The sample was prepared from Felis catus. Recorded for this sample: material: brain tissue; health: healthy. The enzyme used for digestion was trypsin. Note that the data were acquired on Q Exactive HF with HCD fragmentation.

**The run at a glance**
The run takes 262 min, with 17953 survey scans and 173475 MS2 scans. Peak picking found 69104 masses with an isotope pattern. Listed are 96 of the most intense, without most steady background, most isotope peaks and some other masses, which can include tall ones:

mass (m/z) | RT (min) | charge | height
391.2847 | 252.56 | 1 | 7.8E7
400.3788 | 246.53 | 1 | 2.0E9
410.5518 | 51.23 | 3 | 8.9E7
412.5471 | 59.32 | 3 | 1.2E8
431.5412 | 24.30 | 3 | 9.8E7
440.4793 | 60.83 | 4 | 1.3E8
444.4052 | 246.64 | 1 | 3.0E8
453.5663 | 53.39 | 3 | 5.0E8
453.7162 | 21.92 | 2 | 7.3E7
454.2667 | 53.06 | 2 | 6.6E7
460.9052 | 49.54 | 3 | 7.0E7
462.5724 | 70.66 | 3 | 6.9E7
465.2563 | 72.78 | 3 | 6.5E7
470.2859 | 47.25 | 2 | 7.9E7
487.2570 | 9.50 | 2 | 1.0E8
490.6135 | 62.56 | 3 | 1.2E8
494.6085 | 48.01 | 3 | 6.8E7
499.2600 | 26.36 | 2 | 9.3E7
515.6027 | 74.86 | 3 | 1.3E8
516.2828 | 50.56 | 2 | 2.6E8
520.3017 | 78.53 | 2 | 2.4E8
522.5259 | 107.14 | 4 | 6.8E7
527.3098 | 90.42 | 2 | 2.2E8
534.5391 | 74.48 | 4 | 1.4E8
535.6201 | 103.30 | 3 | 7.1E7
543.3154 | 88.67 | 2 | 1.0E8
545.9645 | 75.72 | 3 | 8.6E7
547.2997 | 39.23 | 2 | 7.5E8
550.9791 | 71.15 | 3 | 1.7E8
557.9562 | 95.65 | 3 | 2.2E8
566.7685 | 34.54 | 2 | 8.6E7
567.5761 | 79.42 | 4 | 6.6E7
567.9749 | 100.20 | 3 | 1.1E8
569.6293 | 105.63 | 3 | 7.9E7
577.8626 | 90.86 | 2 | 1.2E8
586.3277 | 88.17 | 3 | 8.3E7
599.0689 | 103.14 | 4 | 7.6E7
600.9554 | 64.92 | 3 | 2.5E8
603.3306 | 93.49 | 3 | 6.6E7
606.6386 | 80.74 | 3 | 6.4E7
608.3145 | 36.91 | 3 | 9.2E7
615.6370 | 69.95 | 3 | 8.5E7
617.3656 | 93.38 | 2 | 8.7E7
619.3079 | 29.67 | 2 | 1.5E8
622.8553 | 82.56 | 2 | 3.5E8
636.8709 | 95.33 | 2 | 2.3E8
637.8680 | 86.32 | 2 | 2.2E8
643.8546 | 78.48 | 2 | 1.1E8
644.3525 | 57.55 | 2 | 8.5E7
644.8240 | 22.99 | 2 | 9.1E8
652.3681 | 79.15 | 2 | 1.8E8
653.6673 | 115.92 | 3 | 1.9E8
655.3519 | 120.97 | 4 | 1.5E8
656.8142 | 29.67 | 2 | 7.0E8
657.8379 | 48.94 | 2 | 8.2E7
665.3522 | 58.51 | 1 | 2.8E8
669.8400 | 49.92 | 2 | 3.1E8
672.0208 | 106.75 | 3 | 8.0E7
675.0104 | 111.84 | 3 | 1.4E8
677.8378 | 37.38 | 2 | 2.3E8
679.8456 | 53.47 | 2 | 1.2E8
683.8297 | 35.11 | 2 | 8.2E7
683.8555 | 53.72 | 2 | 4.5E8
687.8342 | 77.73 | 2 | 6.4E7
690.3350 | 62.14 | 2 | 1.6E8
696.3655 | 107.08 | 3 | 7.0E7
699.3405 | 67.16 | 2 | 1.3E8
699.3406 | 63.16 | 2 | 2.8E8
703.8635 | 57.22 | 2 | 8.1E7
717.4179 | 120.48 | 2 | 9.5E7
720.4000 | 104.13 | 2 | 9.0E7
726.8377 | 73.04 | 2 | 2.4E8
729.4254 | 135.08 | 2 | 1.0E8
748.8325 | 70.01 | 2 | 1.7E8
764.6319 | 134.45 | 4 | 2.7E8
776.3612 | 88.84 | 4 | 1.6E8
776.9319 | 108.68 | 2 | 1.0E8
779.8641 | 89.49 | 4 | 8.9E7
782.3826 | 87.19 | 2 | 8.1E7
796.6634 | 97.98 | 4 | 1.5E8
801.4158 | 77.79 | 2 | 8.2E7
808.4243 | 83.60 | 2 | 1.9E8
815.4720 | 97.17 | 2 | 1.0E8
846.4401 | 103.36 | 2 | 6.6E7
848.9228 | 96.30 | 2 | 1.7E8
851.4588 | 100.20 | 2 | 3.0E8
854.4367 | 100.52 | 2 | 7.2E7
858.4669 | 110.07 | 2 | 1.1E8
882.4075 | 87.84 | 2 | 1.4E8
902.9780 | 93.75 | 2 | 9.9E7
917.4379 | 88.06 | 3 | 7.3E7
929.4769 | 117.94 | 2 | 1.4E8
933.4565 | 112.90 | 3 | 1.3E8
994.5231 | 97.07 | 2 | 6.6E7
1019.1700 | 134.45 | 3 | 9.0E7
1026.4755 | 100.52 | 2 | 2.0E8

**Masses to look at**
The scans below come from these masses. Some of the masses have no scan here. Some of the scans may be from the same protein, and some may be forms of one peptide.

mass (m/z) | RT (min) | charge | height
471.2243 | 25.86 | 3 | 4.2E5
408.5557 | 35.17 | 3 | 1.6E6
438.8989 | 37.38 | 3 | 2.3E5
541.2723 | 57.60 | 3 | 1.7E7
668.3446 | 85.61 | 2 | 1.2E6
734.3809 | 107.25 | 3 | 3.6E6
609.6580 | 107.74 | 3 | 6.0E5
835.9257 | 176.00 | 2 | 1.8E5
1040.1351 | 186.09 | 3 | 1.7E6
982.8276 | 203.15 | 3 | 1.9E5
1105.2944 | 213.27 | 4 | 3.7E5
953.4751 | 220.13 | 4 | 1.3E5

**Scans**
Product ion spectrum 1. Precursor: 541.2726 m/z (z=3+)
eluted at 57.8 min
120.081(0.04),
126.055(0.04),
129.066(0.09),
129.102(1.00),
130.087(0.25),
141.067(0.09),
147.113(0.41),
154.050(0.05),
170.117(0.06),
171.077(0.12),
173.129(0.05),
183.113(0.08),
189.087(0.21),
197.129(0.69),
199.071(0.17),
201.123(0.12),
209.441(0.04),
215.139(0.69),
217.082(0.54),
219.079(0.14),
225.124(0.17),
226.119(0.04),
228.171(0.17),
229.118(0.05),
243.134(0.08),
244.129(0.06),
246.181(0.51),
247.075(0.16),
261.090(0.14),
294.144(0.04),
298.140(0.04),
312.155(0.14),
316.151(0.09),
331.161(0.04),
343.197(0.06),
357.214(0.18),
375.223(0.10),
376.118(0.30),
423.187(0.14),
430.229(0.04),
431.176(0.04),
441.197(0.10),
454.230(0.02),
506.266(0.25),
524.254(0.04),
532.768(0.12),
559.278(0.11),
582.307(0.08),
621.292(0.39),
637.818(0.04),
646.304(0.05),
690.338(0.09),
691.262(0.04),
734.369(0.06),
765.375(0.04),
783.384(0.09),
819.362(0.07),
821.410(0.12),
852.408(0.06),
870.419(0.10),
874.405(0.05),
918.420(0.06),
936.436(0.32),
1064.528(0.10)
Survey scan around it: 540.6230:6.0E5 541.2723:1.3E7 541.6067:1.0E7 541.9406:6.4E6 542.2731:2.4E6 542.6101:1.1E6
Assigned peaks:
mz,ion
129.102,y1-H2O
130.087,y1-NH3
147.113,y1
173.129,internal LS-CO
183.113,internal LS-H2O
189.087,internal SE-CO
199.071,internal SE-H2O
201.123,internal LS
215.139,a2
217.082,internal SE
219.079,internal DM-CO
225.124,b2-H2O
228.171,y2-H2O
229.118,internal EV
243.134,b2
244.129,internal KD
246.181,y2
247.075,internal DM
261.090,internal ME
298.140,internal SEV-H2O
312.155,b3-H2O
316.151,internal SEV
331.161,internal KDS
343.197,internal VKD
357.214,y3-H2O
375.223,y3
376.118,internal DME
430.229,internal VKDS
431.176,internal DSLD
441.197,b4-H2O
506.266,y4
524.254,y9-NH3++
532.768,y9++
582.307,y10++
621.292,y5
637.818,y11-H2O++
690.338,y12++
734.369,y6
783.384,b7-H2O
821.410,y7
870.419,b8-H2O
918.420,y8-H2O
936.436,y8
1064.528,y9
Peptide matches:
1) ELSEVKDSLDMEVK [99%]
Protein: SH3 domain containing GRB2 like 2, endophilin A1 (SH3GL2, A0ABI7Y6W3)

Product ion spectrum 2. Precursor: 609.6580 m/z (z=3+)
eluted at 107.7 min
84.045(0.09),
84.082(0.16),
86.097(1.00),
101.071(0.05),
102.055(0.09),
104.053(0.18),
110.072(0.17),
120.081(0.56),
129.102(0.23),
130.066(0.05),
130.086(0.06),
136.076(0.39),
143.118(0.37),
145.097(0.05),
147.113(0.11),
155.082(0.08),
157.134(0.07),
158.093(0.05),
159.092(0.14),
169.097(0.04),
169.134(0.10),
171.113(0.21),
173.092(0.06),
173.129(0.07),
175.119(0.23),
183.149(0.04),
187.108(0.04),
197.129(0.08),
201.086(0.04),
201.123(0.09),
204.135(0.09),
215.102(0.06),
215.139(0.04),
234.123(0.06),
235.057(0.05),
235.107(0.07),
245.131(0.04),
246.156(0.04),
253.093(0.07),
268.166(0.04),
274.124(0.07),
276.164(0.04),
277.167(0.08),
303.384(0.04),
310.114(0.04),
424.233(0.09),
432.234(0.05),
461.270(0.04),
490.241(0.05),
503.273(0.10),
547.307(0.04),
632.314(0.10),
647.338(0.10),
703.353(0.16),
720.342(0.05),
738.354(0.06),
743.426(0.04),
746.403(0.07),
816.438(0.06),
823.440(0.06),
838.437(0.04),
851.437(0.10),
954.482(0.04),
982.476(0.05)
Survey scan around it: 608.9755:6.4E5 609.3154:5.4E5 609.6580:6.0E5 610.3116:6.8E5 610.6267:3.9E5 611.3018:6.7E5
Assigned peaks:
mz,ion
84.045,immonium E-H2O
84.082,immonium K-NH3
86.097,immonium L/I
102.055,immonium E
104.053,immonium M
120.081,immonium F
129.102,y1-H2O
130.086,y1-NH3
147.113,y1
187.108,y2-NH3
204.135,y2
461.270,y5
490.241,b4
647.338,y7
720.342,b6-H2O
738.354,b6
746.403,y8
823.440,a7
851.437,b7
954.482,a8
982.476,b8
Peptide matches:
1) RGFEFTLMVVGESGLGK [99%]
Protein: Septin (SEPTIN7, A0ABI7WKN7)

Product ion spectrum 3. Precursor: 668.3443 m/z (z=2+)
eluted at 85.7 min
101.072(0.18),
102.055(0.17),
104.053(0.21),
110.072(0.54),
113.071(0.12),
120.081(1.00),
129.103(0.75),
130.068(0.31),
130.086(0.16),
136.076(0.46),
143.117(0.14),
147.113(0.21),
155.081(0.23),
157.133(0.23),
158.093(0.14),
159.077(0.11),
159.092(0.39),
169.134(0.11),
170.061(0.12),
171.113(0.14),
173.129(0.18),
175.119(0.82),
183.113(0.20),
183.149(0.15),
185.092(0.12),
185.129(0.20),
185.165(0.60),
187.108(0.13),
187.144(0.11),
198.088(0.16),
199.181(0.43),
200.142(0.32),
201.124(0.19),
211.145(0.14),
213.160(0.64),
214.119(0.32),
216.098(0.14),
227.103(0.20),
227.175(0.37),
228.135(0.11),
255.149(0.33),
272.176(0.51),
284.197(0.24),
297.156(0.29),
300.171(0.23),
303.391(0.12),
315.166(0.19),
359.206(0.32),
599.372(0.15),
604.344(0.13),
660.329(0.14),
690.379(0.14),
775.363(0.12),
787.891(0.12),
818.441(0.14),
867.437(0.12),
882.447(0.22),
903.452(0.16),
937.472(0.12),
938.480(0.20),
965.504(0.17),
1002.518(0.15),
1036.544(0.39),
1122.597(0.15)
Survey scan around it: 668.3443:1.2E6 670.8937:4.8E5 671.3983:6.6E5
Assigned peaks:
mz,ion
101.072,immonium Q
102.055,immonium E
120.081,immonium F
158.093,y1-NH3
159.092,immonium W
175.119,y1
272.176,a2
300.171,b2
690.379,y6
818.441,y7
965.504,y8
1036.544,y9
Peptide matches:
1) WLAFQTVVSER [90%]
Protein: Spectrin beta chain (SPTB, A0ABI8ABE0)

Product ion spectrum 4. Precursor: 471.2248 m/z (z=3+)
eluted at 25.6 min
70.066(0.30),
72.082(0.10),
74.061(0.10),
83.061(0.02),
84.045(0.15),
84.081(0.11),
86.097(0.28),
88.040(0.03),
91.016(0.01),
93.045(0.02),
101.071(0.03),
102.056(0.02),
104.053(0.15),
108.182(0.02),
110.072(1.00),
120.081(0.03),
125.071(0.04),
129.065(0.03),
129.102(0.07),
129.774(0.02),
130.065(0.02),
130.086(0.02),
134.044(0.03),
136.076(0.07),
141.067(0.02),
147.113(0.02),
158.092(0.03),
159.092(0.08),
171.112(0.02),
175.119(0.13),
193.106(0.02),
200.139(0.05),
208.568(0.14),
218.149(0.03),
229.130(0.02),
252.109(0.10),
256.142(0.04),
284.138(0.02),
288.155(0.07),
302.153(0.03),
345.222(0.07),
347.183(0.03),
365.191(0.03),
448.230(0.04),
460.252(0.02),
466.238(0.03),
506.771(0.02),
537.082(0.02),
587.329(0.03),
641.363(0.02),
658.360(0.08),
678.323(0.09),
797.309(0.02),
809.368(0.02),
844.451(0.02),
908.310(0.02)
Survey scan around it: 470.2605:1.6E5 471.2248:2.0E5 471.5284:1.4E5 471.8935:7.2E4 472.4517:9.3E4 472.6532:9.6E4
Assigned peaks:
mz,ion
72.082,immonium V
74.061,immonium T
86.097,immonium L/I
88.040,immonium D
104.053,immonium M
110.072,immonium H
158.092,y1-NH3
171.112,internal VA
175.119,y1
229.130,y2-NH3
252.109,b2
302.153,b5++
345.222,y3
347.183,b3-H2O
365.191,b3
448.230,b4-H2O
460.252,y4
466.238,b4
678.323,y6
809.368,y7
Peptide matches:
1) HNITHMSMDVAR [99%]
Protein: FYVE-type domain-containing protein (WDFY1, A0ABI7ZIZ5)

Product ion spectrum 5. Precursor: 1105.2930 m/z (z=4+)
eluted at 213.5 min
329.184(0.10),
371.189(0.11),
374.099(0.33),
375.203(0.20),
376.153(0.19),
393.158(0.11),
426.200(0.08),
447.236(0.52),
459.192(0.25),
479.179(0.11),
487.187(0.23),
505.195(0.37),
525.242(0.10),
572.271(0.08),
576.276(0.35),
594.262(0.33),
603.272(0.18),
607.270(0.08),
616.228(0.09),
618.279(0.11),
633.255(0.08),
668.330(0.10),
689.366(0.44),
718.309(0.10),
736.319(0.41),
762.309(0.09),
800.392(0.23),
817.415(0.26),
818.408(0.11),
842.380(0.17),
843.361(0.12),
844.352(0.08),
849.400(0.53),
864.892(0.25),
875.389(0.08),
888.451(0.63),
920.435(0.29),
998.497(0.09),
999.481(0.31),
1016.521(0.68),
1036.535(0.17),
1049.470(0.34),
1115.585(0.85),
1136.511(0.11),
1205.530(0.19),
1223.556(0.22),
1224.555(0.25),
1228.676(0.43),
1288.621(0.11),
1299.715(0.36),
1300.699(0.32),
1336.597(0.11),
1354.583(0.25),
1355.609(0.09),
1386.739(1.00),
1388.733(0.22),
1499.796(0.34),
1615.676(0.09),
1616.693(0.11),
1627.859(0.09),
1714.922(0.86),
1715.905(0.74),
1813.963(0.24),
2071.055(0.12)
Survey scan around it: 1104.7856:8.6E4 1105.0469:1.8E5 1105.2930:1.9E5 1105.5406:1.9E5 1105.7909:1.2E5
Assigned peaks:
mz,ion
329.184,internal SQL
375.203,internal FNL
376.153,internal M[Oxidation]DI
393.158,internal MFN
447.236,y3
479.179,b4
505.195,internal LEM[Oxidation]D
525.242,b9++
576.276,y4
603.272,b11-H2O++
607.270,b5
689.366,y5
718.309,b6-H2O
736.319,b6
800.392,y6-NH3
817.415,y6
849.400,b7
864.892,b15++
888.451,y7
920.435,b8
998.497,y8-H2O
999.481,y8-NH3
1016.521,y8
1049.470,b9
1115.585,y9
1136.511,b10
1205.530,b11-H2O
1223.556,b11
1224.555,b11 13C
1228.676,y10
1299.715,y11
1336.597,b12-H2O
1354.583,b12
1386.739,y12
1499.796,y13
1615.676,b14
1627.859,y14
1714.922,y15
1813.963,y16
2071.055,y18
Peptide matches:
1) FDESKEIAESSMFNLLEM[Oxidation]DIEQVSQLSALVQAQLEYHK selected as M+2 [45%]
2) FDESKEIAESSMFNLLEM[Oxidation]DIEQ[Deamidated]VSQLSALVQAQLEYHK selected as M+1 [35%]
3) FDESKEIAESSMFNLLEM[Oxidation]DIEQVSQ[Deamidated]LSALVQAQLEYHK selected as M+1 [20%]
Either deamidation, or the instrument picked a heavier isotope.
Protein: SH3 domain containing GRB2 like 2, endophilin A1 (SH3GL2, A0ABI7Y6W3)

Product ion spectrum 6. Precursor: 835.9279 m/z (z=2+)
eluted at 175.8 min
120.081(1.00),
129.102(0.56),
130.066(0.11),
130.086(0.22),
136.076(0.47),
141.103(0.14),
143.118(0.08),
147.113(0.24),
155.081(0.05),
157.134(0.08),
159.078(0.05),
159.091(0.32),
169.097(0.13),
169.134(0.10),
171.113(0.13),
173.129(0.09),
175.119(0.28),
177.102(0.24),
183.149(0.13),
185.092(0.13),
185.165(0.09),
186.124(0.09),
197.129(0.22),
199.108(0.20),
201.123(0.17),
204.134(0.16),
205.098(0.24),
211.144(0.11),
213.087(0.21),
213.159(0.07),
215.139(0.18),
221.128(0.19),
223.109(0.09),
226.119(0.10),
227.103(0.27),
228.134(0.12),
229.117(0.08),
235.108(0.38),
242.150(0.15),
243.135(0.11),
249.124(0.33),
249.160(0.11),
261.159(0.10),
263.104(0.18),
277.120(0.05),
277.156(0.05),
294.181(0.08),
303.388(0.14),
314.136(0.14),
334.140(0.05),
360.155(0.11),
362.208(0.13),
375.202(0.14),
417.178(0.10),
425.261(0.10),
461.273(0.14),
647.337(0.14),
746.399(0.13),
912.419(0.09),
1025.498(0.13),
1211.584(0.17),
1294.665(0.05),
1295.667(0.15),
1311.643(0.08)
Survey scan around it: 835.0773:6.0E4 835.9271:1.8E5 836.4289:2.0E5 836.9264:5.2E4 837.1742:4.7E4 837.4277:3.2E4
Against scan 2, this peptide measures about 156.11 Da lighter. Recurring here: scan 2's y1, y2, y5, y7 and y8.
Assigned peaks:
mz,ion
120.081,immonium F
129.102,y1-H2O
130.086,y1-NH3
147.113,y1
177.102,a2
186.124,y2-H2O
204.134,y2
205.098,b2
228.134,internal GLG
334.140,b3
362.208,internal FTL
461.273,y5
647.337,y7
746.399,y8
Peptide matches:
1) GFEFTLMVVGESGLGK [90%]
Protein: Septin (SEPTIN7, A0ABI7WKN7)

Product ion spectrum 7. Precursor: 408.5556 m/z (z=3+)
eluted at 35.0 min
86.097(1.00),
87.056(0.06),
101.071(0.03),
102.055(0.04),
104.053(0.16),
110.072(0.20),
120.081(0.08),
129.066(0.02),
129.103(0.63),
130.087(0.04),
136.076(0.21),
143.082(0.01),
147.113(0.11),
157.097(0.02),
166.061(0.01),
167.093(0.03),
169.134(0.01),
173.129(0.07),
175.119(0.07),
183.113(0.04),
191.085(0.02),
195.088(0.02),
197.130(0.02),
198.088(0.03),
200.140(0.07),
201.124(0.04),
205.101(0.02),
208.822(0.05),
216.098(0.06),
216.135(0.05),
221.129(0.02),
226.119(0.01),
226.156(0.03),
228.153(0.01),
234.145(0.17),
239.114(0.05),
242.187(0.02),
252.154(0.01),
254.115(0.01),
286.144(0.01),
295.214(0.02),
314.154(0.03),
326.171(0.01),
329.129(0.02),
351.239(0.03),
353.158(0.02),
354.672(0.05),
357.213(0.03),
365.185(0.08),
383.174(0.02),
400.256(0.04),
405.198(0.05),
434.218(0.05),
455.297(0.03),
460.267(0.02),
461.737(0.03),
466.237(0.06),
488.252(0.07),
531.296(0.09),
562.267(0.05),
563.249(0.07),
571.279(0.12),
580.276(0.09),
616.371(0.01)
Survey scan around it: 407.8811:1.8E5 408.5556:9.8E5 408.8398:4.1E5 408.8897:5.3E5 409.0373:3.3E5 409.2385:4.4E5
Assigned peaks:
mz,ion
86.097,immonium L/I
87.056,immonium N
104.053,immonium M
129.103,y1-H2O
130.087,y1-NH3
147.113,y1
173.129,internal LS-CO
183.113,b2-NH3
198.088,internal NT-H2O
200.140,b2
201.124,internal LS
216.098,internal NT
216.135,y2-H2O
234.145,y2
242.187,internal KL
295.214,b3-H2O
365.185,y3
400.256,b4
466.237,y4
531.296,b5
562.267,y5-H2O
563.249,y5-NH3
580.276,y5
Peptide matches:
1) AKLSMINTMSK [99%]
Protein: SH3 domain containing GRB2 like 2, endophilin A1 (SH3GL2, A0ABI7Y6W3)

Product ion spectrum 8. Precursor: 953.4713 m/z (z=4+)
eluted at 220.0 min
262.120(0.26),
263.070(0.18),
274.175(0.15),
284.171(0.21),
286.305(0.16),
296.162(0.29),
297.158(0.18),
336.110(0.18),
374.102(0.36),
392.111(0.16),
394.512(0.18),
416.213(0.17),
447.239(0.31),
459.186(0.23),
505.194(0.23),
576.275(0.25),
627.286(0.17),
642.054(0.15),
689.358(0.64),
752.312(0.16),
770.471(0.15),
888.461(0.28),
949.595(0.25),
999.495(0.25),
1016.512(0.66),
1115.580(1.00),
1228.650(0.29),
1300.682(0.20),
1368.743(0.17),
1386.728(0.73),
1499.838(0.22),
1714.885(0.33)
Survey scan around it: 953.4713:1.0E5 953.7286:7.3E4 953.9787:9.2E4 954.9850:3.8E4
Assigned peaks:
mz,ion
262.120,internal FN
284.171,y2
296.162,b3-H2O
416.213,internal SQLS
447.239,y3
576.275,y4
689.358,y5
888.461,y7
999.495,y8-NH3
1016.512,y8
1115.580,y9
1228.650,y10
1368.743,y12-H2O
1386.728,y12
1499.838,y13
1714.885,y15
Peptide matches:
1) EIAESSM[Oxidation]FNLLEMDIEQVSQLSALVQAQLEYHK selected as M+1 [35%]
2) EIAESSMFNLLEM[Oxidation]DIEQVSQLSALVQAQLEYHK selected as M+1 [35%]
3) EIAESSM[Oxidation]FN[Deamidated]LLEMDIEQVSQLSALVQAQLEYHK [15%]
4) anything else [15%]
Protein: SH3 domain containing GRB2 like 2, endophilin A1 (SH3GL2, A0ABI7Y6W3)

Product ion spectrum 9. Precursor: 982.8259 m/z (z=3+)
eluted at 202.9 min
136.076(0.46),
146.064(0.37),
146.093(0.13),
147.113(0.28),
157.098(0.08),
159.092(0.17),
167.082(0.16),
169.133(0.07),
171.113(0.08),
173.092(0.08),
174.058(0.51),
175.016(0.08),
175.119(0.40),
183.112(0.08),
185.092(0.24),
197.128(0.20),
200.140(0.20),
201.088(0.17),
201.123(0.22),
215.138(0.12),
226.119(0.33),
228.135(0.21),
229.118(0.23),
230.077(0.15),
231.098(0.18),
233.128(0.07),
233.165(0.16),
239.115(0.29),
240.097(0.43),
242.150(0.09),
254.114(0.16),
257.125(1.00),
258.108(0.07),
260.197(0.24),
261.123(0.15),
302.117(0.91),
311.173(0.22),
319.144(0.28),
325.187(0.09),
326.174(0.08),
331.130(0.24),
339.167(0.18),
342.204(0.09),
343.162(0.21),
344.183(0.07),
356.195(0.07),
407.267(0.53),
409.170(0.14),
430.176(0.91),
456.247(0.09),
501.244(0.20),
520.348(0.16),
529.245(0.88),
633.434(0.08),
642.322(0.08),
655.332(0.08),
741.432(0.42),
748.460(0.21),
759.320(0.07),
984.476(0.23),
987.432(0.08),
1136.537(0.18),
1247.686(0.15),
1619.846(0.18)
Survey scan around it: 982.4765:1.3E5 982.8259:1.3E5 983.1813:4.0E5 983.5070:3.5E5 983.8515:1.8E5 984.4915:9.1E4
Assigned peaks:
mz,ion
146.064,a1
147.113,y1
174.058,b1
240.097,internal GAE-H2O
258.108,internal GAE
260.197,y2
302.117,b2
326.174,internal LTE-H2O
342.204,internal IDL
343.162,internal LDN
344.183,internal LTE
356.195,internal QQV
407.267,y3
430.176,b3
456.247,internal QVLD
520.348,y4
529.245,b4
633.434,y5
642.322,b5
748.460,y6
984.476,b8
1247.686,y11
1619.846,y15
Peptide matches:
1) [Acetyl]-MQQVLDNLTELPSSTGAEEIDLIFLK [99%]
Protein: Membrane palmitoylated protein 6 (PALS2, A0ABI7XU14)

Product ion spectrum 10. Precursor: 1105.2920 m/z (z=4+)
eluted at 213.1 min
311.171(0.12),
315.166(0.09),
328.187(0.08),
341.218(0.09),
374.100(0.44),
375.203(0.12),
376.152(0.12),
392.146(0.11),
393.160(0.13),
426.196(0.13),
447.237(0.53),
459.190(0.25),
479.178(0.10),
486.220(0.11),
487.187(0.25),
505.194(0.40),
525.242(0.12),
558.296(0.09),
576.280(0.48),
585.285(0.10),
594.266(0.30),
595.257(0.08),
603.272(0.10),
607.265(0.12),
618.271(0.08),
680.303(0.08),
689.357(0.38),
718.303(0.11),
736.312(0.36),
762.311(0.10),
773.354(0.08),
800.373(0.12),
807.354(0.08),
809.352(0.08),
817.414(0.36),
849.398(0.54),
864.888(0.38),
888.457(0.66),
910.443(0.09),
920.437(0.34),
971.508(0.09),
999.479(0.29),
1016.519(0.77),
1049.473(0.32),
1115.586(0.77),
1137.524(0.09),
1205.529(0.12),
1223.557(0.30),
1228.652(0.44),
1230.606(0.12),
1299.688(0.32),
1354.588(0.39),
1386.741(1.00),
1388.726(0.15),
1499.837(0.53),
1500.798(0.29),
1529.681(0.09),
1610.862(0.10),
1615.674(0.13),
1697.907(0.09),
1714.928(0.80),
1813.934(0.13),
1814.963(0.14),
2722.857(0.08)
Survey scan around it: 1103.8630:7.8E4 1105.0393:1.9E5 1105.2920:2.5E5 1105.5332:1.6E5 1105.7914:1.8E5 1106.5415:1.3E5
Assigned peaks:
mz,ion
315.166,internal QVS
341.218,internal NLL
375.203,internal FNL
376.152,internal M[Oxidation]DI
392.146,b3
393.160,internal MFN
447.237,y3
479.178,b4
486.220,internal DIEQ
505.194,internal LEM[Oxidation]D
525.242,b9++
558.296,y9++
576.280,y4
603.272,b11-H2O++
607.265,b5
689.357,y5
718.303,b6-H2O
736.312,b6
817.414,y6
849.398,b7
864.888,b15++
888.457,y7
920.437,b8
971.508,y17++
999.479,y8-NH3
1016.519,y8
1049.473,b9
1115.586,y9
1205.529,b11-H2O
1223.557,b11
1228.652,y10
1299.688,y11
1354.588,b12
1386.741,y12
1499.837,y13
1610.862,y14-NH3
1615.674,b14
1697.907,y15-NH3
1714.928,y15
Peptide matches:
1) FDESKEIAESSMFNLLEM[Oxidation]DIEQVSQLSALVQAQLEYHK selected as M+2 [90%]
Protein: SH3 domain containing GRB2 like 2, endophilin A1 (SH3GL2, A0ABI7Y6W3)

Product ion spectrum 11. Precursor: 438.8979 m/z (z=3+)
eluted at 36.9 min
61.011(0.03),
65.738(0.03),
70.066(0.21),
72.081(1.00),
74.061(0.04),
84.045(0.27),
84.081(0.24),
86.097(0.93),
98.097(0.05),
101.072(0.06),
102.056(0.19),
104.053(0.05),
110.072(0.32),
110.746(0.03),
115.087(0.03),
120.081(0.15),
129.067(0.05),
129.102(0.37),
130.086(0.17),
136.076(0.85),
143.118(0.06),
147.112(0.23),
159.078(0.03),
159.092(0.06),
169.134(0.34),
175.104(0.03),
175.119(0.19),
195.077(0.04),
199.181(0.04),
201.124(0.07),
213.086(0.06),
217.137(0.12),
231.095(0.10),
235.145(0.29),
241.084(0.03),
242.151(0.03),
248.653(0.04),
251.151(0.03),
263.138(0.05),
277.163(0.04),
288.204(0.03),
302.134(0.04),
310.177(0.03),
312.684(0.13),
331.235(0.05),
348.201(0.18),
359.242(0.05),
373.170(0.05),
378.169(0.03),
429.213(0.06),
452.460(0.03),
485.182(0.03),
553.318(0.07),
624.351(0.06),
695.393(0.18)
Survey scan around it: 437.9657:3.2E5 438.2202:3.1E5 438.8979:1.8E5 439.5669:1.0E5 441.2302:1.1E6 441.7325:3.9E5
Assigned peaks:
mz,ion
72.081,immonium V
84.045,immonium E-H2O
86.097,immonium L/I
101.072,internal AG-CO
102.056,a1
110.072,immonium H
129.067,internal AG
136.076,immonium Y
175.119,y1
231.095,a2
235.145,internal VY-CO
241.084,b2-H2O
242.151,internal VAA
248.653,y4++
263.138,internal VY
277.163,y5++
288.204,y2
312.684,y6++
348.201,y7++
359.242,y3
553.318,y5
624.351,y6
695.393,y7
Peptide matches:
1) EEVYVAAGHALR [99%]
Protein: ELFN1/ELFN2 fibronectin type-III domain-containing protein (ELFN2, A0ABI7ZC82)

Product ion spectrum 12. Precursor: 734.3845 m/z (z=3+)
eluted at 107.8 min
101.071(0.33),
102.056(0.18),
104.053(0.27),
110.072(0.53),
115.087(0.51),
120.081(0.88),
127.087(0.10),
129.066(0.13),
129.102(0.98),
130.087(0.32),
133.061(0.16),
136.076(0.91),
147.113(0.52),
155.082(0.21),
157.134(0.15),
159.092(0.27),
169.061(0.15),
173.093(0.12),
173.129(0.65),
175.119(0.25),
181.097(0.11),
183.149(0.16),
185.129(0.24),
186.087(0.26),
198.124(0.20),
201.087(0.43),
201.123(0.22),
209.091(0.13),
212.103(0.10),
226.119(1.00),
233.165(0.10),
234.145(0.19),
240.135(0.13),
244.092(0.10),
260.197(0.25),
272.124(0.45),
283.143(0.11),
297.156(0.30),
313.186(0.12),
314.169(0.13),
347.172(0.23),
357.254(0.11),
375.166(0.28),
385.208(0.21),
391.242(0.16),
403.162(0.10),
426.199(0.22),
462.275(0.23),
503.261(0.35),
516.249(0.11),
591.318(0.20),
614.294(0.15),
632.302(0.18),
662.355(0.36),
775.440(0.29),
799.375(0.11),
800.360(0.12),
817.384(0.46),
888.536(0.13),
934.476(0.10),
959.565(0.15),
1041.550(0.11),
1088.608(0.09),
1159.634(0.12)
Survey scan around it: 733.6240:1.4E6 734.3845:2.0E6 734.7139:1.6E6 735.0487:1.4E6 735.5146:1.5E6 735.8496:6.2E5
Assigned peaks:
mz,ion
101.071,immonium Q
102.056,immonium E
104.053,immonium M
129.102,y1-H2O
130.087,y1-NH3
136.076,immonium Y
147.113,y1
169.061,b2-NH3
186.087,b2
212.103,internal GPG
260.197,y2
272.124,internal AEA
297.156,internal PQA
314.169,internal EAL
375.166,internal GPGY
385.208,internal AEAL
391.242,y3
426.199,b4-NH3
462.275,y4
591.318,y5
614.294,internal PGYPQA
662.355,y6
775.440,y7
799.375,b8-H2O
800.360,b8-NH3
817.384,b8
959.565,y9
1088.608,y10
1159.634,y11
Peptide matches:
1) GQEKGPGYPQAEALLAEAMLK [99%]
Protein: SH3 domain containing GRB2 like 2, endophilin A1 (SH3GL2, A0ABI7Y6W3)

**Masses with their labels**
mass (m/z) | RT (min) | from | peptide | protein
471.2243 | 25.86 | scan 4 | HNITHMSMDVAR | WDFY1
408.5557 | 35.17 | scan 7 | AKLSMINTMSK | SH3GL2
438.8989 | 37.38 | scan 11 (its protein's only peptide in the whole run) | EEVYVAAGHALR | ELFN2 (rests on one peptide)
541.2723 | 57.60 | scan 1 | ELSEVKDSLDMEVK | SH3GL2
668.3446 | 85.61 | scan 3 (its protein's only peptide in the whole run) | WLAFQTVVSER | SPTB (rests on one peptide)
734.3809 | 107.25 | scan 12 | GQEKGPGYPQAEALLAEAMLK | SH3GL2
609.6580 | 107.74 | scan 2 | RGFEFTLMVVGESGLGK | SEPTIN7
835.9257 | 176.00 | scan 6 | GFEFTLMVVGESGLGK | SEPTIN7
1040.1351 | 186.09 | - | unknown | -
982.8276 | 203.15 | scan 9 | [Acetyl]-MQQVLDNLTELPSSTGAEEIDLIFLK | PALS2
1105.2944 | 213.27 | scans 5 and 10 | FDESKEIAESSMFNLLEM[Oxidation]DIEQVSQLSALVQAQLEYHK selected as M+2 | SH3GL2
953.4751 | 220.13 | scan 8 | EIAESSM[Oxidation]FNLLEMDIEQVSQLSALVQAQLEYHK selected as M+1 (modification uncertain) | SH3GL2

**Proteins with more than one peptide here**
- Scans 1, 5, 7, 8, 10 and 12: 5 peptides of SH3 domain containing GRB2 like 2, endophilin A1 (SH3GL2, A0ABI7Y6W3). These scans cover residues 76-86, 89-109, 133-146 and 200-237 of its 362 residues.
- Scans 2 and 6: 2 peptides of Septin (SEPTIN7, A0ABI7WKN7). These scans cover residues 47-63 of its 444 residues.